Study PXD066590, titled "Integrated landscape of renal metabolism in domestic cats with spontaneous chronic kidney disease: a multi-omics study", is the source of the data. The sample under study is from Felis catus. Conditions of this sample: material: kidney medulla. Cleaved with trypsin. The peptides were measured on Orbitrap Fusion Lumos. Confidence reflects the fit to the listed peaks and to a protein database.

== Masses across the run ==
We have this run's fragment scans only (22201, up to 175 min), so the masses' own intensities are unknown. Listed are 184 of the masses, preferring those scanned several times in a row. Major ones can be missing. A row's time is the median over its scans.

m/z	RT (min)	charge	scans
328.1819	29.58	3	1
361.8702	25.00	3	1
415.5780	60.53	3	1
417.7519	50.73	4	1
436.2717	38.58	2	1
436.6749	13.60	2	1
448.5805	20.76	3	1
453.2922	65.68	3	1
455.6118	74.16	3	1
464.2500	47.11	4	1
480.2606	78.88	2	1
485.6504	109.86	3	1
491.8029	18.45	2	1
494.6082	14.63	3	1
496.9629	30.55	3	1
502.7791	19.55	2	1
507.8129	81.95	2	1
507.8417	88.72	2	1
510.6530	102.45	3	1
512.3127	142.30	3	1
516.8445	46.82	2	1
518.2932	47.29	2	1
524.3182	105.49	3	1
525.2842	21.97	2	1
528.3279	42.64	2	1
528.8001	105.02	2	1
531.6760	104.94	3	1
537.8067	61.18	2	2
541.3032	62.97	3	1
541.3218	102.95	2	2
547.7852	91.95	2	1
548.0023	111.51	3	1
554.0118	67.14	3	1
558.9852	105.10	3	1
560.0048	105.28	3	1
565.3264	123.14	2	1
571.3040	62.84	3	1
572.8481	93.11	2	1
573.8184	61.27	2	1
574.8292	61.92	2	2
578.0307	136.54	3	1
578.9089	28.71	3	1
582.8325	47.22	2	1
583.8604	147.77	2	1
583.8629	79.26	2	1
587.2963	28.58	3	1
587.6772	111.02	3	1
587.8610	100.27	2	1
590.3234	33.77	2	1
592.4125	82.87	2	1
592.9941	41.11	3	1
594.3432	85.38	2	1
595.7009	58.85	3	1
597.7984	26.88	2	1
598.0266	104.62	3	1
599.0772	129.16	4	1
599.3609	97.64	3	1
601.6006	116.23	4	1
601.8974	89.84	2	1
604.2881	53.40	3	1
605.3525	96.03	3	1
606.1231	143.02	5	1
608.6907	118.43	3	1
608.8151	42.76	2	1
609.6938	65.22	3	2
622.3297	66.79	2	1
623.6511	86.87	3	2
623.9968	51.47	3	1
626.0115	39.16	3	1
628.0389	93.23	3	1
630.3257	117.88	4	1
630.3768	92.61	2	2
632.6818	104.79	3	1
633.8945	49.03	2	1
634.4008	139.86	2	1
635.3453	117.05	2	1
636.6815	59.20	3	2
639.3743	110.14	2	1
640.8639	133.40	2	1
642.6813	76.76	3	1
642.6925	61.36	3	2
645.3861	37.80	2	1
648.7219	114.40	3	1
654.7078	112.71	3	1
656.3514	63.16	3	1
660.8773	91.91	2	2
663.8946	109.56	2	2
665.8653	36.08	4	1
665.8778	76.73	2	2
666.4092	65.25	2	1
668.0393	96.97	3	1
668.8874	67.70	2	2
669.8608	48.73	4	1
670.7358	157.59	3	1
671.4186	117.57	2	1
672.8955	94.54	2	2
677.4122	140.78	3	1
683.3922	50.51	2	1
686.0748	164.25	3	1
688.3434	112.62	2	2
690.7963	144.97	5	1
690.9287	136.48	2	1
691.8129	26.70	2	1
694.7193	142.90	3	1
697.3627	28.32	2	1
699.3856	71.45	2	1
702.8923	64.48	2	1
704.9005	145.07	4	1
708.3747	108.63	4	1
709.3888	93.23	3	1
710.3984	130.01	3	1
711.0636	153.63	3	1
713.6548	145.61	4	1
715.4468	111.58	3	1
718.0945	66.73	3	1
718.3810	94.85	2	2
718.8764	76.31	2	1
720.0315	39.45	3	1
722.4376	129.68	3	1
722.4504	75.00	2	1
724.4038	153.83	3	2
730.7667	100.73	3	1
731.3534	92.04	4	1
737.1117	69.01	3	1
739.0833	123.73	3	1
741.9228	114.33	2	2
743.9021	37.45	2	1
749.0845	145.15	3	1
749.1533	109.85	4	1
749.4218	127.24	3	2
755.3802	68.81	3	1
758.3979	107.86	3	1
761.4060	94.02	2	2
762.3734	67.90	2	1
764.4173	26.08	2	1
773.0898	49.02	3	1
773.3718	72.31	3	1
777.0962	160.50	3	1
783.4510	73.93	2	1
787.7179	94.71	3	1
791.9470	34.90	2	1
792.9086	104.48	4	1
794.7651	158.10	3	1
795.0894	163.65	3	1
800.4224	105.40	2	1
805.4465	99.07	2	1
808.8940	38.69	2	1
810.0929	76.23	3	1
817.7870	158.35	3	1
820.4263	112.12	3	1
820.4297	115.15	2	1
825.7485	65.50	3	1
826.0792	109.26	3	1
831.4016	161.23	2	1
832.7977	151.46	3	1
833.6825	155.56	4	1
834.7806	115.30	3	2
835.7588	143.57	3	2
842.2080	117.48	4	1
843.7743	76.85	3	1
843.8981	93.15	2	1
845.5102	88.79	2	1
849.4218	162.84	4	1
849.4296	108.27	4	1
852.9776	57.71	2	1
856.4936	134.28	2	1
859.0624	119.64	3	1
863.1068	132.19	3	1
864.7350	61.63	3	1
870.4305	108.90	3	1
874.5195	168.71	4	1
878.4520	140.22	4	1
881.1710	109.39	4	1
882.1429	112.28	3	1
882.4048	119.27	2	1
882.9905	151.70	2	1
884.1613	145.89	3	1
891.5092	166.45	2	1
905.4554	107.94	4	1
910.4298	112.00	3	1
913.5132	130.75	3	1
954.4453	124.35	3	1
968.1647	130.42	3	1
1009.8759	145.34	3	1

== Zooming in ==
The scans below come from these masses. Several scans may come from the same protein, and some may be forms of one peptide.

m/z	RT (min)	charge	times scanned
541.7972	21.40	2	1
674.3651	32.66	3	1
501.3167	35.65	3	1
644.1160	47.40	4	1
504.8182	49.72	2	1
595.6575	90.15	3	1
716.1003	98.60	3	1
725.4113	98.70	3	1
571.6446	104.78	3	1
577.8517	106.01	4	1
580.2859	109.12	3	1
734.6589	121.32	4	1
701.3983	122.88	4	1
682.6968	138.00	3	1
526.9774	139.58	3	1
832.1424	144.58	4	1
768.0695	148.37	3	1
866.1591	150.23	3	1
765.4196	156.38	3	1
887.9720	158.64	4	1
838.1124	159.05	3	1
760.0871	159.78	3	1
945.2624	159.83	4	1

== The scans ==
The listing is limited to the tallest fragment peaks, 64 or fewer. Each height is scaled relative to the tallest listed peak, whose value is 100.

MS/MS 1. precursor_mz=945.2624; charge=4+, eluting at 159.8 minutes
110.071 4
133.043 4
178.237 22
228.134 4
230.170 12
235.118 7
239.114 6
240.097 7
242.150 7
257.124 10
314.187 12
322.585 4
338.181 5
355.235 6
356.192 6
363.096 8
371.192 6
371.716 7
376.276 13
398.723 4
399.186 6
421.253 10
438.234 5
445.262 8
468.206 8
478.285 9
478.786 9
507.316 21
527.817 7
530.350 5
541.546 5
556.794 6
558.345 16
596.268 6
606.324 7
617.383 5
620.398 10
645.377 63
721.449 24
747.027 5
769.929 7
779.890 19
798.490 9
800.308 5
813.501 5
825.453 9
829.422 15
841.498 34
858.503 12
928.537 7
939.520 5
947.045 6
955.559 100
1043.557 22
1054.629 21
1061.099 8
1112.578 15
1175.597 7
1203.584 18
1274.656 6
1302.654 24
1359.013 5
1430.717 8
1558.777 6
Peak labels: 376.276: y1+ +K(tmt); 507.316: y2+ +M; 620.398: y3+ +I; 721.449: y4+ +T; 858.503: y5+ +H; 955.559: y6+ +P; 478.285: y6++; 1054.629: y7+ +V; 527.817: y7++; 769.929: y11++; 947.045: y14++ +LLQ; 1061.099: y16++ +VE; 445.262: b2+ +(tmt)-TN; 558.345: b3+ +L; 645.377: b4+ +S; 841.498: b6+ +PV; 928.537: b7+ +S; 1043.557: b8+ +D; 1203.584: b9+ +C(cam); 1302.654: b10+ +V; 1430.717: b11+ +Q; 1558.777: b12+ +Q; 825.453: y12-NH3++; 530.350: a3+; 617.383: a4+; 813.501: a6+; 1175.597: a9+; 1274.656: a10+; 228.134: internal NL; 235.118: internal PH; 239.114: internal HT; 242.150: internal LQ; 257.124: internal QQ; 355.235: internal LLQ; 356.192: internal VQQ; 363.096: internal SDC(cam); 371.192: internal LQE; 399.186: internal PVSD; 110.071: H immonium; 133.043: C(cam) immonium; 230.170: tag ion; 478.786: y6++ 13C
Rank 1: (tmt)-TNLSPVSDC(cam)VQQVVELLQEQNIVPHTIMK(tmt) 0.99
Protein: 3'-phosphoadenosine 5'-phosphosulfate synthase 2 (PAPSS2, A0ABI7WD07)

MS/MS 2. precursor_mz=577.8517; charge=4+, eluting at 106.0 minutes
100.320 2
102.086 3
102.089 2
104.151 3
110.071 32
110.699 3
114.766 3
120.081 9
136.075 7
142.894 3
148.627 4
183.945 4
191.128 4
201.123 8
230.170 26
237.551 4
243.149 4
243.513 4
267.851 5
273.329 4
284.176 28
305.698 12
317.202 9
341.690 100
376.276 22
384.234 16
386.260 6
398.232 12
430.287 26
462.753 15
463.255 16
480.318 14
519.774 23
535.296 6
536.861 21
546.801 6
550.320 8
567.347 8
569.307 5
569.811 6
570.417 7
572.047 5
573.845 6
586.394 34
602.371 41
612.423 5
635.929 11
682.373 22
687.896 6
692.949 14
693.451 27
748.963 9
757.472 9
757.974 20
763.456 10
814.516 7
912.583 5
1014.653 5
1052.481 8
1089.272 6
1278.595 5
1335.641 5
Peak labels: 376.276: y1+ +K(tmt); 602.371: y3+ +PE; 480.318: y4++ +K(tmt); 536.861: y5++ +L; 586.394: y6++ +V; 635.929: y7++ +V; 692.949: y8++ +N; 757.472: y9++ +E; 317.202: b1+ +(tmt)-S; 430.287: b2+ +I; 567.347: b3+ +H; 284.176: b3++; 682.373: b4+ +D; 341.690: b4++; 398.232: b5++ +I; 462.753: b6++ +E; 519.774: b7++ +N; 569.307: b8++ +V; 748.963: y9-NH3++; 570.417: internal VLK(tmt); 110.071: H immonium; 230.170: tag ion; 463.255: b6++ 13C; 569.811: b8++ 13C
Rank 1: (tmt)-SIHDIENVVLK(tmt)PEK(tmt) 0.99
Protein: Calcitonin gene-related peptide type 1 receptor (CALCRL, A0ABI7YR88)

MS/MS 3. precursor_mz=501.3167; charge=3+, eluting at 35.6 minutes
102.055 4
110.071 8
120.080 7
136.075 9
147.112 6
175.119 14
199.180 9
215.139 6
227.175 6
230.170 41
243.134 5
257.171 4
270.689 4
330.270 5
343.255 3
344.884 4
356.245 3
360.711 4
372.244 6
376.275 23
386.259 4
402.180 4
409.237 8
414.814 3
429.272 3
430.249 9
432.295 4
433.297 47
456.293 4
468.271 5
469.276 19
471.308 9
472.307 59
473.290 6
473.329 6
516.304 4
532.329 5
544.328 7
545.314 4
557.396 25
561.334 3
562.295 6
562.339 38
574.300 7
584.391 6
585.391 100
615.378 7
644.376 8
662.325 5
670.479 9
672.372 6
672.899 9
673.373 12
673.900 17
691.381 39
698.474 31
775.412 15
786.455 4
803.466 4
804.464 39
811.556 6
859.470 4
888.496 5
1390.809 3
Peak labels: 376.275: y1+ +K(tmt); 433.297: y2+ +G; 562.339: y3+ +E; 691.381: y4+ +E; 804.464: y5+ +L; 472.307: b2+ +K(tmt)N; 585.391: b3+ +I; 698.474: b4+ +I; 811.556: b5+ +L; 544.328: y3-H2O+; 545.314: y3-NH3+; 673.373: y4-H2O+; 786.455: y5-H2O+; 330.270: a1+; 557.396: a3+; 670.479: a4+; 199.180: internal II-CO; 215.139: internal LE-CO; 227.175: internal II; 243.134: internal LE; 102.055: E immonium; 230.170: tag ion
Rank 1: K(tmt)NIILEEGK(tmt) 0.95
Protein: ADF-H domain-containing protein (MANF, A0ABI7ZQ15)

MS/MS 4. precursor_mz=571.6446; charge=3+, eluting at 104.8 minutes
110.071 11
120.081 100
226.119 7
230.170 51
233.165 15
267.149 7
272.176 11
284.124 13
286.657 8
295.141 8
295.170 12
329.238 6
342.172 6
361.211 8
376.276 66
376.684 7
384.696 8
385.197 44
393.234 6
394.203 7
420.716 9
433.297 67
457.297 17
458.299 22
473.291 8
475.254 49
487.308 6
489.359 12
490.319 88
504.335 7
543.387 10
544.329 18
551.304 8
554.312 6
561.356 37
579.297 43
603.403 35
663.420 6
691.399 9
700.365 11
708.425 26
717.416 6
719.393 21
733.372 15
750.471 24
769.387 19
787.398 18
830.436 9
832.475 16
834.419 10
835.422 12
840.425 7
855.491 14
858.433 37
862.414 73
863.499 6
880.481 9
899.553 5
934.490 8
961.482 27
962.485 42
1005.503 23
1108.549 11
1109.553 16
Peak labels: 376.276: y1+ +K(tmt); 433.297: y2+ +G; 561.356: y3+ +Q; 708.425: y4+ +F; 855.491: y5+ +F; 361.211: b1+ +(tmt)-M; 475.254: b2+ +N; 700.365: b4+ +PQ; 787.398: b5+ +S; 858.433: b6+ +A; 1005.503: b7+ +F; 544.329: y3-NH3+; 691.399: y4-NH3+; 769.387: b5-H2O+; 840.425: b6-H2O+; 830.436: a6+; 120.081: F immonium; 230.170: tag ion
Rank 1: (tmt)-MNPQSAFFQGK(tmt) 0.99
Protein: Sterol carrier protein 2 (SCP2, A0ABI7ZBT2)

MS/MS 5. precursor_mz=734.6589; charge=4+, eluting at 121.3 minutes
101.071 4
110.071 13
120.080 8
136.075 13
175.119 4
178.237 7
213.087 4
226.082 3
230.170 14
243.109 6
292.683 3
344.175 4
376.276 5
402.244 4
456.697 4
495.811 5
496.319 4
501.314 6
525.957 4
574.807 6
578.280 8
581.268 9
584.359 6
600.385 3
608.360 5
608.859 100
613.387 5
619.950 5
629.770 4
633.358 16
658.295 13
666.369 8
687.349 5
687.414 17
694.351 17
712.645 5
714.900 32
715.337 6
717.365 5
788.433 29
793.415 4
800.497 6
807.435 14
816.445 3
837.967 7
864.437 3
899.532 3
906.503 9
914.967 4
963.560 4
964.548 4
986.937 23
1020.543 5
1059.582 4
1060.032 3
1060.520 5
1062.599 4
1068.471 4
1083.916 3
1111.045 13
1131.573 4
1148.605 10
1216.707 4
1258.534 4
Peak labels: 376.276: y1+ +K(tmt); 633.358: y3+ +PC(cam); 495.811: y4++ +K(tmt); 1216.707: y6+ +PE; 608.859: y6++; 666.369: y7++ +D; 714.900: y8++ +P; 788.433: y9++ +F; 525.957: y9+++; 837.967: y10++ +V; 581.268: b5+; 694.351: b6+ +I; 807.435: b7+ +I; 906.503: b8+ +V; 1020.543: b9+ +N; 1148.605: b10+ +Q; 574.807: b10++; 1131.573: b10-NH3+; 213.087: internal PD; 243.109: internal NQ; 584.359: internal PEK(tmt); 101.071: Q immonium; 110.071: H immonium; 120.080: F immonium; 230.170: tag ion
Rank 1: IDTHNIIVNQLVFPDPEK(tmt)PC(cam)K(tmt) 0.99
Protein: ArsA/GET3 Anion-transporting ATPase-like domain-containing protein (GET3, A0ABI8AKK6)

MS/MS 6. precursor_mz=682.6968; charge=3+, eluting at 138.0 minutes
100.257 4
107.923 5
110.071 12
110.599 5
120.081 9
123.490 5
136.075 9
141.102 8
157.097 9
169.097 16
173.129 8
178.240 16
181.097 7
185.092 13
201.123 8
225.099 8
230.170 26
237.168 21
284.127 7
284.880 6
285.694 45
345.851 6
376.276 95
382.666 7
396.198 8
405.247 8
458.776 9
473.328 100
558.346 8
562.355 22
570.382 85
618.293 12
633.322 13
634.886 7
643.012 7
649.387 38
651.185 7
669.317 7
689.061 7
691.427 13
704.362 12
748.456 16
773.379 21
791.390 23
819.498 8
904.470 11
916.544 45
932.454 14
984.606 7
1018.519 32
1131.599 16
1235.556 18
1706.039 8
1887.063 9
Peak labels: 376.276: y1+ +K(tmt); 473.328: y2+ +P; 237.168: y2++; 570.382: y3+ +P; 285.694: y3++; 185.092: b2+ +SP; 932.454: b8+; 1235.556: b11+ +TSD; 157.097: a2+; 618.293: internal PPFFE; 120.081: F immonium; 230.170: tag ion
Rank 1: SPPFFENLTSDIQPPK(tmt) 0.85
Protein: Iron-responsive element-binding protein 1 (ACO1, A0ABI7X6T6)

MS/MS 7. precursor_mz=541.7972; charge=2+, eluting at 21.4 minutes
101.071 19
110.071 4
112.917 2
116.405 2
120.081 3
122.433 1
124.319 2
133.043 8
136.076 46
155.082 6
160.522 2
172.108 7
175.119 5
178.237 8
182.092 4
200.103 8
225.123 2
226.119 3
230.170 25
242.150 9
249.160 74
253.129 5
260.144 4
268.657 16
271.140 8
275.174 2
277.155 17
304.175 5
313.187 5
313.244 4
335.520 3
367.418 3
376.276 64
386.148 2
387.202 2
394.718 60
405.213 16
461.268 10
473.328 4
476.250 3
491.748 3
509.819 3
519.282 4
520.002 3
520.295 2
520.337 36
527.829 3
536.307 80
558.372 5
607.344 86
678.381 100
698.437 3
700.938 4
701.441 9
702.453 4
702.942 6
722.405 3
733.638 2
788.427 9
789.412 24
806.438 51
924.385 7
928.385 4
Peak labels: 376.276: y1+ +K(tmt); 536.307: y2+ +C(cam); 607.344: y3+ +A; 678.381: y4+ +A; 806.438: y5+ +Q; 277.155: b2+ +YI; 405.213: b3+ +Q; 476.250: b4+ +A; 519.282: y2-NH3+; 789.412: y5-NH3+; 387.202: b3-H2O+; 249.160: a2+; 172.108: internal QA-CO; 200.103: internal QA; 242.150: internal IQ; 271.140: internal QAA; 313.187: internal IQA; 101.071: Q immonium; 133.043: C(cam) immonium; 136.076: Y immonium; 230.170: tag ion
Rank 1: YIQAAC(cam)K(tmt) 0.98
Protein: Clathrin heavy chain (CLTC, A0ABI7Z5T9)

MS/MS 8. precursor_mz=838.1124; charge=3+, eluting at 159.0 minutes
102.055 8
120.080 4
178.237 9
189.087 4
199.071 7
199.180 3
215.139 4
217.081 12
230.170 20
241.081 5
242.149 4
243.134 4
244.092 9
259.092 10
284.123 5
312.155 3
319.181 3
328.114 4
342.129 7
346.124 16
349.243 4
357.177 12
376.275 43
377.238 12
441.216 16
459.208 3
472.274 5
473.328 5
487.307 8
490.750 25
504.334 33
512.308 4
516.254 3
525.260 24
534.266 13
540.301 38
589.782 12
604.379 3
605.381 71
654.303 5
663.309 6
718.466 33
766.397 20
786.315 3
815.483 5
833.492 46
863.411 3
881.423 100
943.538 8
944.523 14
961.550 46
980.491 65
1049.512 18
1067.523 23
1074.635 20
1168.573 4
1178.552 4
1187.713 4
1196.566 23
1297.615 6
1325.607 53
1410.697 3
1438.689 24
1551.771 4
Peak labels: 376.275: y1+ +K(tmt); 504.334: y2+ +Q; 605.381: y3+ +T; 718.466: y4+ +I; 833.492: y5+ +D; 961.550: y6+ +Q; 1074.635: y7+ +I; 1187.713: y8+ +L; 377.238: b1+ +(tmt)-F; 540.301: b2+ +Y; 766.397: b4+ +PE; 881.423: b5+ +D; 980.491: b6+ +V; 1067.523: b7+ +S; 1196.566: b8+ +E; 1325.607: b9+ +E; 1438.689: b10+ +L; 1551.771: b11+ +I; 487.307: y2-NH3+; 815.483: y5-H2O+; 943.538: y6-H2O+; 944.523: y6-NH3+; 472.274: y6-H2O++; 863.411: b5-H2O+; 1049.512: b7-H2O+; 1178.552: b8-H2O+; 349.243: a1+; 512.308: a2+; 1168.573: a8+; 1297.615: a9+; 1410.697: a10+; 189.087: internal SE-CO; 199.071: internal SE-H2O; 215.139: internal IT; 217.081: internal SE; 241.081: internal EE-H2O; 242.149: internal IQ; 243.134: internal EL; 244.092: internal QD; 259.092: internal EE; 328.114: internal SEE-H2O; 342.129: internal PED; 346.124: internal SEE; 357.177: internal IQD; 459.208: internal SEEL; 102.055: E immonium; 120.080: F immonium; 230.170: tag ion
Rank 1: (tmt)-FYPEDVSEELIQDITQK(tmt) 0.99
Protein: FERM domain-containing protein (EZR, A0ABI7YBG6)

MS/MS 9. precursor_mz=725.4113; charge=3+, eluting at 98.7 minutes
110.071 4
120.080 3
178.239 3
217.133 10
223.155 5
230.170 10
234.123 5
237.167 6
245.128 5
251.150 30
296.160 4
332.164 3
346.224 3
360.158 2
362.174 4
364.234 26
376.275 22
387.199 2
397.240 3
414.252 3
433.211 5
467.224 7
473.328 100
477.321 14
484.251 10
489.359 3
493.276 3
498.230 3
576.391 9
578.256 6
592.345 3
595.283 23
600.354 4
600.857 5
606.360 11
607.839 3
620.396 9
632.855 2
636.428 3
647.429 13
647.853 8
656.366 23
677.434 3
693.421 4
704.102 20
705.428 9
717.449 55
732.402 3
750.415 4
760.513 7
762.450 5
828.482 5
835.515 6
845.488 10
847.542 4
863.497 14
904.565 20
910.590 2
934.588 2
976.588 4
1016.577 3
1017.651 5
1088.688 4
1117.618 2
Peak labels: 376.275: y1+ +K(tmt); 473.328: y2+ +P; 237.167: y2++; 620.396: y3+ +F; 717.449: y4+ +P; 1016.577: y7+ +GNQ; 1117.618: y8+ +T; 607.839: y9++ +P; 656.366: y10++ +P; 251.150: b2+ +LH; 364.234: b3+ +I; 477.321: b4+ +I; 606.360: b5+ +E; 705.428: b6+ +V; 762.450: b7+ +G; 863.497: b8+ +T; 828.482: y5-NH3+; 647.853: y10-NH3++; 346.224: b3-H2O+; 845.488: b8-H2O+; 223.155: a2+; 677.434: a6+; 217.133: internal PF-CO; 245.128: internal PF; 296.160: internal TPP; 467.224: internal PPTGN; 493.276: internal HIIE; 498.230: internal PTGNQ; 595.283: internal PPTGNQ; 110.071: H immonium; 120.080: F immonium; 230.170: tag ion
Rank 1: LHIIEVGTPPTGNQPFPK(tmt) 0.99
Protein: Clathrin heavy chain (CLTC, A0ABI7Z5T9)

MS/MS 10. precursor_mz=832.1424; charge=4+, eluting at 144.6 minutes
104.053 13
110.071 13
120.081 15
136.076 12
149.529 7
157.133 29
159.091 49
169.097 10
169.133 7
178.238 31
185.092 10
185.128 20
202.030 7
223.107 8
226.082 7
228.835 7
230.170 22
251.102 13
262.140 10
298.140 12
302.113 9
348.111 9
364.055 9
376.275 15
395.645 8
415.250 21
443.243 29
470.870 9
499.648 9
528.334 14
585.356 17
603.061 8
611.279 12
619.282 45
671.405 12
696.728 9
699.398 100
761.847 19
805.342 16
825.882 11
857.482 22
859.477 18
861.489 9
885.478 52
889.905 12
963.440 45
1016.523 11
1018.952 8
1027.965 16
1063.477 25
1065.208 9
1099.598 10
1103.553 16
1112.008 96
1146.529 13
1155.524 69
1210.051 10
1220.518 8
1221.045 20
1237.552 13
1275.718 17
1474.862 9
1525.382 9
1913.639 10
Peak labels: 805.342: y7+; 1237.552: y10+ +ERF; 619.282: y10++; 761.847: y13++ +AVD; 825.882: y14++ +Q; 889.905: y15++ +Q; 963.440: y16++ +F; 1027.965: y17++ +E; 1063.477: y18++ +A; 1112.008: y19++ +P; 1155.524: y20++ +S; 1221.045: y21++ +M; 415.250: b2+ +(tmt)-GQ; 528.334: b3+ +L; 585.356: b4+ +G; 699.398: b5+ +N; 885.478: b6+ +W; 1016.523: b7+ +M; 1103.553: b8+ +S; 1220.518: y10-NH3+; 1018.952: y17-H2O++; 1146.529: y20-H2O++; 671.405: a5+; 857.482: a6+; 169.097: internal PA; 185.092: internal SP; 298.140: internal PAE; 104.053: M immonium; 120.081: F immonium; 159.091: W immonium; 230.170: tag ion
Rank 1: (tmt)-GQLGNWMSPAEFQQAVDERFPGC(cam)MQGR 0.99
Protein: phosphoenolpyruvate carboxykinase (GTP) (PCK2, A0ABI7ZXR9)

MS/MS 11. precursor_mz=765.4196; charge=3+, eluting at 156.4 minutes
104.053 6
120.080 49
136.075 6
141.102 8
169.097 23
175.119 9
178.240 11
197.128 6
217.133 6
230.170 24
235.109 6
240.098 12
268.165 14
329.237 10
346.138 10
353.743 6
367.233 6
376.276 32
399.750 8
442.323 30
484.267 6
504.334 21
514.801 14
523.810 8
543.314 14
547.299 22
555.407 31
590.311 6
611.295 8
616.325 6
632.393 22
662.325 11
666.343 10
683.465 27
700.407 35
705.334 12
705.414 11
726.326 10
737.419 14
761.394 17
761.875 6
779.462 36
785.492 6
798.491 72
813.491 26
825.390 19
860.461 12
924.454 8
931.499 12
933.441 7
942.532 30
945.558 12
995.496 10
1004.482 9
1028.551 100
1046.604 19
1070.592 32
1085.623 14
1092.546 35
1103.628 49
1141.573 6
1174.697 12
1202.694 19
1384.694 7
Peak labels: 175.119: y1+ +R; 611.295: y5+; 726.326: y6+ +D; 825.390: y7+ +V; 924.454: y8+ +V; 995.496: y9+ +A; 1092.546: y10+ +P; 329.237: b1+ +(tmt)-V; 442.323: b2+ +I; 555.407: b3+ +L; 683.465: b4+ +Q; 798.491: b5+ +D; 945.558: b6+ +F; 1046.604: b7+ +T; 1103.628: b8+ +G; 1202.694: b9+ +V; 547.299: y5-CH4SO+; 662.325: y6-CH4SO+; 761.394: y7-CH4SO+; 860.461: y8-CH4SO+; 931.499: y9-CH4SO+; 1028.551: y10-CH4SO+; 666.343: y13-H2O++; 1085.623: b8-H2O+; 1174.697: a9+; 268.165: internal VPA; 367.233: internal VPAV; 104.053: M immonium; 120.080: F immonium; 230.170: tag ion
Rank 1: (tmt)-VILQDFTGVPAVVDFAAM(ox)R 0.99
Protein: Iron-responsive element-binding protein 1 (ACO1, A0ABI7X6T6)

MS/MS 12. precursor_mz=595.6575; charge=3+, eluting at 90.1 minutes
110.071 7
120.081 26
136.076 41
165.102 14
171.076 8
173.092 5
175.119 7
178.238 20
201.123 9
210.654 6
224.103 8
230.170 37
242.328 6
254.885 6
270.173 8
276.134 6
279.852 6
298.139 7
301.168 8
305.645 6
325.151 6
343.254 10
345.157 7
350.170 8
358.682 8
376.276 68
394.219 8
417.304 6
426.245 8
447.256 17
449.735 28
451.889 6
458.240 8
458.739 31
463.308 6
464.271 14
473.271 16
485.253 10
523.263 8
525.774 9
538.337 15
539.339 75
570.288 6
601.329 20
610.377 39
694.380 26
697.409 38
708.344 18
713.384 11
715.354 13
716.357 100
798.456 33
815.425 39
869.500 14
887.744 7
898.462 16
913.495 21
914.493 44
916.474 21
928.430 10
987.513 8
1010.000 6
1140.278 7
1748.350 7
Peak labels: 376.276: y1+ +K(tmt); 539.339: y2+ +Y; 270.173: y2++; 610.377: y3+ +A; 697.409: y4+ +S; 798.456: y5+ +T; 869.500: y6+ +A; 473.271: b2+ +(tmt)-GW; 601.329: b3+ +Q; 716.357: b4+ +D; 815.425: b5+ +V; 916.474: b6+ +T; 987.513: b7+ +A; 426.245: y6-H2O++; 898.462: b6-H2O+; 173.092: internal TA; 201.123: internal VT; 136.076: Y immonium; 230.170: tag ion
Rank 1: (tmt)-GWQDVTATSAYK(tmt) 0.99
Protein: Tumor protein D52 (TPD52, A0ABI7W8N9)

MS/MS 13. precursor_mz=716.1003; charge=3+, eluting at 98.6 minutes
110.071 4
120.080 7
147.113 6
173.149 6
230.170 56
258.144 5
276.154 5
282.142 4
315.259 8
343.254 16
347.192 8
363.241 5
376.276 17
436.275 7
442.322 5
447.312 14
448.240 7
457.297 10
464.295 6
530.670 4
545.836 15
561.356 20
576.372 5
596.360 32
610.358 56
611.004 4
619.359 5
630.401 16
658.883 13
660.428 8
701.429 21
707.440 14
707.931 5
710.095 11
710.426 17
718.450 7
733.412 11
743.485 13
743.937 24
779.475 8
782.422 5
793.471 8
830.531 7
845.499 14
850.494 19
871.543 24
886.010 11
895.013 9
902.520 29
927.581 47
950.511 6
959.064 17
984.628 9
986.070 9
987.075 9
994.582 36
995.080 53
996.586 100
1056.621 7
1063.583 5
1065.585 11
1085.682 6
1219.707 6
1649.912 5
Peak labels: 376.276: y1+ +K(tmt); 447.312: y2+ +A; 561.356: y3+ +N; 660.428: y4+ +V; 830.531: y6+ +LG; 927.581: y7+ +P; 464.295: y7++; 1056.621: y8+ +E; 707.440: y9++ +K(tmt); 845.499: y11++ +FE; 902.520: y12++ +N; 343.254: b1+ +(tmt)-I; 457.297: b2+ +N; 733.412: b4+ +FE; 545.836: b5++ +K(tmt); 1219.707: b6+ +E; 610.358: b6++; 658.883: b7++ +P; 743.937: b9++ +LG; 793.471: b10++ +V; 850.494: b11++ +N; 886.010: b12++ +A; 315.259: a1+; 576.372: a3+; 710.095: precursor-H2O+++; 710.426: precursor-NH3+++; 120.080: F immonium; 230.170: tag ion
Rank 1: (tmt)-INFEK(tmt)EPLGVNAK(tmt) 0.99
Protein: Iron-responsive element-binding protein 1 (ACO1, A0ABI7X6T6)

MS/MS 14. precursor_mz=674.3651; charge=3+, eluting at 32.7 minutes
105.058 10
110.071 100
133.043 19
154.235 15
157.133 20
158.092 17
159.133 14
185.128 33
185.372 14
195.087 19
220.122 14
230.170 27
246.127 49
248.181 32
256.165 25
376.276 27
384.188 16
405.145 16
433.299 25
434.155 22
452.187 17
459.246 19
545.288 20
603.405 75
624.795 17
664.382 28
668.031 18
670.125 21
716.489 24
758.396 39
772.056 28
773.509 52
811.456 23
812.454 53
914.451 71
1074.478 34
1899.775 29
Peak labels: 376.276: y1+ +K(tmt); 433.299: y2+ +G; 603.405: y4+ +GL; 716.489: y5+ +I; 773.509: y6+ +G; 758.396: y13++; 185.128: b2+ +AL; 256.165: b3+ +A; 664.382: b7+; 624.795: b12++; 157.133: a2+; 195.087: internal HG; 110.071: H immonium; 133.043: C(cam) immonium; 230.170: tag ion
Rank 1: ALALHGTC(cam)TGEHGIGLGK(tmt) 0.99
Protein: D-lactate dehydrogenase (cytochrome) (LDHD, A0ABI7W2B1)

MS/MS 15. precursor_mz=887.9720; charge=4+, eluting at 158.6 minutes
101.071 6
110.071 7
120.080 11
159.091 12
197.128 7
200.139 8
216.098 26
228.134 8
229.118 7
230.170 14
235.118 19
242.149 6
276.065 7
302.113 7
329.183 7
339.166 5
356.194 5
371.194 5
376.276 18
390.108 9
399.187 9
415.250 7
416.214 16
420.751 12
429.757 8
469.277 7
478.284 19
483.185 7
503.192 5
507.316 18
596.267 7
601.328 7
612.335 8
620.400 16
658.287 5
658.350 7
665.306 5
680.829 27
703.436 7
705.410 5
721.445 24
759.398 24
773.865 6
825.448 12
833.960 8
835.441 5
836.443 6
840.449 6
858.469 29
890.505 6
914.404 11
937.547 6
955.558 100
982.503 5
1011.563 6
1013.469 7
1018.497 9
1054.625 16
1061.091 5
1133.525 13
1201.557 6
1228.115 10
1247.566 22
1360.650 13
Relative to scan 1, the neutral mass is about 229.16 Da lighter. Recurring here: that scan's y1+, y2+, y3+, y4+, y6+, y6++, y7+ and y16++. Shifted by that mass: scan 1's b2+ to 216.098, b3+ to 329.183, b4+ to 416.214, b6+ to 612.335, b11+ to 1201.557.
Peak labels: 376.276: y1+ +K(tmt); 507.316: y2+ +M; 620.400: y3+ +I; 721.445: y4+ +T; 429.757: y5++ +H; 955.558: y6+ +P; 478.284: y6++; 1054.625: y7+ +V; 705.410: y10++ +QNI; 833.960: y12++ +QE; 890.505: y13++ +L; 1011.563: y15++ +EL; 1061.091: y16++ +V; 216.098: b2+ +TN; 329.183: b3+ +L; 416.214: b4+ +S; 612.335: b6+ +PV; 1201.557: b11+; 703.436: y4-H2O+; 420.751: y5-H2O++; 937.547: y6-H2O+; 469.277: y6-H2O++; 825.448: y12-NH3++; 399.187: b4-NH3+; 197.128: internal PV; 200.139: internal NL-CO; 228.134: internal NL; 229.118: internal VE; 235.118: internal PH; 242.149: internal LQ; 276.065: internal DC(cam); 356.194: internal VQQ; 371.194: internal LQE; 503.192: internal DC(cam)VQ; 658.287: internal PVSDC(cam)V; 101.071: Q immonium; 110.071: H immonium; 230.170: tag ion
Rank 1: TNLSPVSDC(cam)VQQVVELLQEQNIVPHTIMK(tmt) 0.99
Protein: 3'-phosphoadenosine 5'-phosphosulfate synthase 2 (PAPSS2, A0ABI7WD07)

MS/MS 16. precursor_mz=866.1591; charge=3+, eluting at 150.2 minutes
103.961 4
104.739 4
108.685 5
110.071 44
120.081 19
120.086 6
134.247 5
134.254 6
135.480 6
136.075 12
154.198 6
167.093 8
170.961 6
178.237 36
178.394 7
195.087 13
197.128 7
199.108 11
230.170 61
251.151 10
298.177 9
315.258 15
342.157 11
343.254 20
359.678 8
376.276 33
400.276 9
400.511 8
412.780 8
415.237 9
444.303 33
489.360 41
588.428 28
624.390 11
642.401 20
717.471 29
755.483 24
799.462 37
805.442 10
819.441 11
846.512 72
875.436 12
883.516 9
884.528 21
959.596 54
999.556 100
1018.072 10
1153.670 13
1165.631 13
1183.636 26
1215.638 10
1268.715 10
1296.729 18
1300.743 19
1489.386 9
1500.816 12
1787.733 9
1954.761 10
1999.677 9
Peak labels: 376.276: y1+ +K(tmt); 489.360: y2+ +L; 588.428: y3+ +V; 717.471: y4+ +E; 846.512: y5+ +E; 959.596: y6+ +I; 1153.670: y8+ +GH; 1300.743: y9+ +F; 799.462: y12++ +PSI; 343.254: b1+ +(tmt)-I; 444.303: b2+ +T; 642.401: b4+ +PT; 755.483: b5+ +I; 884.528: b6+ +E; 999.556: b7+ +D; 1183.636: b9+ +PS; 1296.729: b10+ +I; 1500.816: b12+ +FG; 819.441: b13++ +H; 624.390: b4-H2O+; 1165.631: b9-H2O+; 315.258: a1+; 167.093: internal GH-CO; 195.087: internal GH; 199.108: internal TP; 251.151: internal HI; 298.177: internal PSI; 342.157: internal FGH; 110.071: H immonium; 120.081: F immonium; 230.170: tag ion
Rank 1: (tmt)-ITPTIEDPSIFGHIEEVLK(tmt) 0.99
Protein: Acyl-CoA synthetase short-chain family member 3, mitochondrial (ACSS3, A0ABI7XHX6)

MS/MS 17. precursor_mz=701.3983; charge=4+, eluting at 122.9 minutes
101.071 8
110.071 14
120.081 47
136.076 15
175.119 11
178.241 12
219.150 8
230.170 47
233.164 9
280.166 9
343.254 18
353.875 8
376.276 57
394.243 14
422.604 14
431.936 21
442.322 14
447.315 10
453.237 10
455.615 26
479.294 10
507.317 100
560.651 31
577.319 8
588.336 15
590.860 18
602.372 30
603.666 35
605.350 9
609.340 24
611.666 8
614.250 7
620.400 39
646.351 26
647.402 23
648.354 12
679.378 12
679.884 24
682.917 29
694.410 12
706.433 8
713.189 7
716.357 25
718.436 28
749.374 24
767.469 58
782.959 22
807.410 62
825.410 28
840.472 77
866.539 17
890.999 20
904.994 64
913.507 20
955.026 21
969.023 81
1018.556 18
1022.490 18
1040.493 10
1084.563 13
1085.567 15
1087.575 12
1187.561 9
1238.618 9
Peak labels: 376.276: y1+ +K(tmt); 507.317: y2+ +M; 620.400: y3+ +L; 767.469: y4+ +F; 866.539: y5+ +V; 343.254: b1+ +(tmt)-L; 442.322: b2+ +V; 694.410: b4+ +HD; 590.860: b6++ +K(tmt)E; 394.243: b6+++; 647.402: b7++ +L; 431.936: b7+++; 682.917: b8++ +A; 455.615: b8+++; 718.436: b9++ +A; 479.294: b9+++; 782.959: b10++ +E; 840.472: b11++ +D; 560.651: b11+++; 904.994: b12++ +E; 603.666: b12+++; 969.023: b13++ +Q; 646.351: b13+++; 1018.556: b14++ +V; 679.378: b14+++; 101.071: Q immonium; 110.071: H immonium; 120.081: F immonium; 230.170: tag ion
Rank 1: (tmt)-LVHDK(tmt)ELAAEDEQVFLMK(tmt) 0.99
Protein: Dynein light intermediate chain (DYNC1LI2, A0ABI7W4X0)

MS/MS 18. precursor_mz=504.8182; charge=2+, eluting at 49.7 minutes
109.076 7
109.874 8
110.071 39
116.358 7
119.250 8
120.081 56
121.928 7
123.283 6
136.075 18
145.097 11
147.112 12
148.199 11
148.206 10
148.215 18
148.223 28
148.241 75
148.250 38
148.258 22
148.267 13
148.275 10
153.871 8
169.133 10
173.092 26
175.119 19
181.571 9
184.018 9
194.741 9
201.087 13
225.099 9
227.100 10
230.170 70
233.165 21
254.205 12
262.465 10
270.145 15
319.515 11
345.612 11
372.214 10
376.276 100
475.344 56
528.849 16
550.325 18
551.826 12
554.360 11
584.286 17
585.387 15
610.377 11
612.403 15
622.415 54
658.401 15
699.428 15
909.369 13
Peak labels: none
Rank 1: unknown

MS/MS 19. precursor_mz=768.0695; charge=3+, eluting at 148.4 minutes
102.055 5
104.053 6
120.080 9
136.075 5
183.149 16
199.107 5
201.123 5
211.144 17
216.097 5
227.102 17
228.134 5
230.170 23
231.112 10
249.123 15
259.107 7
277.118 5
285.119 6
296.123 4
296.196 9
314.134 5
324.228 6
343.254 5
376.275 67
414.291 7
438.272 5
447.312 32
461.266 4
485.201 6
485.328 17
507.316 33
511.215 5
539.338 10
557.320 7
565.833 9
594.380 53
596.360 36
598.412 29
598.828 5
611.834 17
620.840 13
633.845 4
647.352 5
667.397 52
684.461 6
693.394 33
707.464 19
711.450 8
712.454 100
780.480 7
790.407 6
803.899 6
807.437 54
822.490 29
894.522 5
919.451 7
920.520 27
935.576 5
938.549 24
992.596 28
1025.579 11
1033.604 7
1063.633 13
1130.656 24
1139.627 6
Peak labels: 376.275: y1+ +K(tmt); 539.338: y2+ +Y; 596.360: y3+ +G; 667.397: y4+ +A; 780.480: y5+ +I; 894.522: y6+ +N; 201.123: b2+ +VT; 919.451: b9+; 296.196: b3-H2O+; 104.053: M immonium; 136.075: Y immonium; 230.170: tag ion
Rank 1: VTIAQGYDALSSMANIAGYK(tmt) 0.90
Protein: proton-translocating NAD(P)(+) transhydrogenase (NNT, A0ABI7ZK95)

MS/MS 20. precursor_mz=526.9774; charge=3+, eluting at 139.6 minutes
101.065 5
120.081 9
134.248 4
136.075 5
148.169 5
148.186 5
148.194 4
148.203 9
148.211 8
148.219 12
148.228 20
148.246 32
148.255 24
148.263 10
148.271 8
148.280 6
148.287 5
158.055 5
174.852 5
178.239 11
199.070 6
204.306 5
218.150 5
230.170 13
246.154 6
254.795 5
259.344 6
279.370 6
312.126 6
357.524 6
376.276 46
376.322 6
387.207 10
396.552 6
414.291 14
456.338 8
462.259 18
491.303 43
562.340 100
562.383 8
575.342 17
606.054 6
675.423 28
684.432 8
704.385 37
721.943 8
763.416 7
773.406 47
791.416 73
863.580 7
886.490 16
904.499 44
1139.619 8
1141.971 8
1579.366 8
Peak labels: 376.276: y1+ +K(tmt); 491.303: y2+ +D; 246.154: y2++; 562.340: y3+ +A; 675.423: y4+ +I; 462.259: b2+ +(tmt)-TM; 575.342: b3+ +L; 704.385: b4+ +E; 791.416: b5+ +S; 904.499: b6+ +L; 773.406: b5-H2O+; 886.490: b6-H2O+; 230.170: tag ion
Rank 1: (tmt)-TMLESLIADK(tmt) 0.99
Protein: Cytoplasmic FMR1-interacting protein (CYFIP1, M3WIC1)

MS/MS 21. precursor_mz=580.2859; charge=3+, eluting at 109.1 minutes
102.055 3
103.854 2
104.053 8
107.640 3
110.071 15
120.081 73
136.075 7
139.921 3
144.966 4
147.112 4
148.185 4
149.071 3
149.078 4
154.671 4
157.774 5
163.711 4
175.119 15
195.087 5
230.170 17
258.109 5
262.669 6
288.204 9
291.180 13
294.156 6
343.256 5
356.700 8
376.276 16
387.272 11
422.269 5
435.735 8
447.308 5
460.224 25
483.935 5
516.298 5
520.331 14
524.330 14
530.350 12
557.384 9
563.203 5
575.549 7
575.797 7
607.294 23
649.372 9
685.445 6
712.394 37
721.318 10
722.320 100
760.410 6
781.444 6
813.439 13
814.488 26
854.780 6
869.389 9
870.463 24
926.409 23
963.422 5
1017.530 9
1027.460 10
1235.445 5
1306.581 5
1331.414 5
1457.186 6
Peak labels: 175.119: y1+ +R; 288.204: y2+ +I; 387.272: y3+ +V; 524.330: y4+ +H; 262.669: y4++; 291.180: y5++ +G; 712.394: y6+ +M; 356.700: y6++; 813.439: y7+ +T; 870.463: y8+ +G; 435.735: y8++; 1017.530: y9+ +F; 460.224: b2+ +(tmt)-DD; 607.294: b3+ +F; 722.320: b4+ +D; 869.389: b5+ +F; 926.409: b6+ +G; 1027.460: b7+ +T; 195.087: internal GH; 294.156: internal GHV; 104.053: M immonium; 110.071: H immonium; 120.081: F immonium; 230.170: tag ion
Rank 1: (tmt)-DDFDFGTMGHVIR 0.99
Protein: proton-translocating NAD(P)(+) transhydrogenase (NNT, A0ABI7ZK95)

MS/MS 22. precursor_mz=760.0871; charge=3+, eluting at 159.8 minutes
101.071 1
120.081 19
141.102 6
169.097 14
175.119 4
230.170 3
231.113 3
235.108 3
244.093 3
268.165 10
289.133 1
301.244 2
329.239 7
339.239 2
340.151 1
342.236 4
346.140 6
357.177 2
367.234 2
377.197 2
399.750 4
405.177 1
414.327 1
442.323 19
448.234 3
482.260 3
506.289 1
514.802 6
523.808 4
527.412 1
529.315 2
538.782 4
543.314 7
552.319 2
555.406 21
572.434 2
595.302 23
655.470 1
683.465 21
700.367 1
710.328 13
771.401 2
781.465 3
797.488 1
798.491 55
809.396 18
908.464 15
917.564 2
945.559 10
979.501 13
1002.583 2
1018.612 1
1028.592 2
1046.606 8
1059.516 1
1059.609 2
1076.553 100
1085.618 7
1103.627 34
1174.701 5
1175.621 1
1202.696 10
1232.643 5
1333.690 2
Relative to scan 11, this peptide measures about 16.00 Da lighter. Recurring here: scan 11's b3+, b4+, b5+, b6+, b7+, b8+, b9+ and y1+. Shifted by that mass: that scan's y5+ to 595.302, y6+ to 710.328, y7+ to 809.396, y8+ to 908.464, y9+ to 979.501.
Peak labels: 175.119: y1+ +R; 377.197: y3+ +AM; 448.234: y4+ +A; 595.302: y5+ +F; 710.328: y6+ +D; 809.396: y7+ +V; 908.464: y8+ +V; 979.501: y9+ +A; 1076.553: y10+ +P; 538.782: y10++; 1175.621: y11+ +V; 1232.643: y12+ +G; 1333.690: y13+ +T; 329.239: b1+ +(tmt)-V; 442.323: b2+ +I; 555.406: b3+ +L; 683.465: b4+ +Q; 798.491: b5+ +D; 945.559: b6+ +F; 1046.606: b7+ +T; 1103.627: b8+ +G; 1202.696: b9+ +V; 289.133: y2-NH3+; 781.465: b5-NH3+; 1028.592: b7-H2O+; 1085.618: b8-H2O+; 301.244: a1+; 414.327: a2+; 527.412: a3+; 655.470: a4+; 917.564: a6+; 1018.612: a7+; 1174.701: a9+; 141.102: internal PA-CO; 169.097: internal PA; 244.093: internal QD; 268.165: internal VPA; 357.177: internal LQD; 367.234: internal VPAV; 405.177: internal DFAA; 482.260: internal PAVVD; 101.071: Q immonium; 120.081: F immonium; 230.170: tag ion
Rank 1: (tmt)-VILQDFTGVPAVVDFAAMR 0.99
Protein: Iron-responsive element-binding protein 1 (ACO1, A0ABI7X6T6)

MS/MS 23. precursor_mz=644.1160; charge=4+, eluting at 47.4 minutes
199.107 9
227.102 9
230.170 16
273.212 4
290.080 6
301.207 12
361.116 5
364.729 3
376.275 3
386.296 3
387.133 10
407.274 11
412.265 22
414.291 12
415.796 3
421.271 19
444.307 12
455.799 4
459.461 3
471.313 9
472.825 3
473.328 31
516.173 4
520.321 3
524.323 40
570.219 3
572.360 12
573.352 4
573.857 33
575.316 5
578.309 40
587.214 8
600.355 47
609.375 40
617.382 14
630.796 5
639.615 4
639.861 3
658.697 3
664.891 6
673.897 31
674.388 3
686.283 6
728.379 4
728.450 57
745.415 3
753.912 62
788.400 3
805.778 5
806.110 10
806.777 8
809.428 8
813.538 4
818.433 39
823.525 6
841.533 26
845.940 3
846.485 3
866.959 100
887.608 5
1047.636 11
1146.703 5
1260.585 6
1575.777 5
Peak labels: none
Rank 1: no confident match

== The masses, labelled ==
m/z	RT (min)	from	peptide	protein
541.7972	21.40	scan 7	YIQAAC(cam)K(tmt)	CLTC
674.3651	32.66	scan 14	ALALHGTC(cam)TGEHGIGLGK(tmt)	LDHD
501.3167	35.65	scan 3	K(tmt)NIILEEGK(tmt)	MANF
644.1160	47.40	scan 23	not assigned	-
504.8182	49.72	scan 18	not assigned	-
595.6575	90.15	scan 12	(tmt)-GWQDVTATSAYK(tmt)	TPD52
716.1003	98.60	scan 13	(tmt)-INFEK(tmt)EPLGVNAK(tmt)	ACO1
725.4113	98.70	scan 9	LHIIEVGTPPTGNQPFPK(tmt)	CLTC
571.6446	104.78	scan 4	(tmt)-MNPQSAFFQGK(tmt)	SCP2
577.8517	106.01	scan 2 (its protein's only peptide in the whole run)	(tmt)-SIHDIENVVLK(tmt)PEK(tmt)	CALCRL (rests on one peptide)
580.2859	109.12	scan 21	(tmt)-DDFDFGTMGHVIR	NNT
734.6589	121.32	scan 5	IDTHNIIVNQLVFPDPEK(tmt)PC(cam)K(tmt)	GET3
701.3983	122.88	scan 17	(tmt)-LVHDK(tmt)ELAAEDEQVFLMK(tmt)	DYNC1LI2
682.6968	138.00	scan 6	SPPFFENLTSDIQPPK(tmt)	ACO1
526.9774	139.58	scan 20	(tmt)-TMLESLIADK(tmt)	CYFIP1
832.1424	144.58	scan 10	(tmt)-GQLGNWMSPAEFQQAVDERFPGC(cam)MQGR	PCK2
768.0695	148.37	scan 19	VTIAQGYDALSSMANIAGYK(tmt)	NNT
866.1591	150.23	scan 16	(tmt)-ITPTIEDPSIFGHIEEVLK(tmt)	ACSS3
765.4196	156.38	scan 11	(tmt)-VILQDFTGVPAVVDFAAM(ox)R	ACO1
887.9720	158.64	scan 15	TNLSPVSDC(cam)VQQVVELLQEQNIVPHTIMK(tmt)	PAPSS2
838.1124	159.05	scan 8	(tmt)-FYPEDVSEELIQDITQK(tmt)	EZR
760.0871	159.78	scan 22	(tmt)-VILQDFTGVPAVVDFAAMR	ACO1
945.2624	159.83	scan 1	(tmt)-TNLSPVSDC(cam)VQQVVELLQEQNIVPHTIMK(tmt)	PAPSS2

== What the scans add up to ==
- Scans 6, 11, 13 and 22: 3 peptides of Iron-responsive element-binding protein 1 (ACO1, A0ABI7X6T6). These scans cover residues 83-101, 601-613 and 678-693 of its 922 residues.
- Scans 7 and 9: 2 peptides of Clathrin heavy chain (CLTC, A0ABI7Z5T9). These scans cover residues 228-245 and 731-737 of its 1682 residues.
- Scans 19 and 21: 2 peptides of proton-translocating NAD(P)(+) transhydrogenase (NNT, A0ABI7ZK95). These scans cover residues 185-204 and 414-426 of its 1088 residues.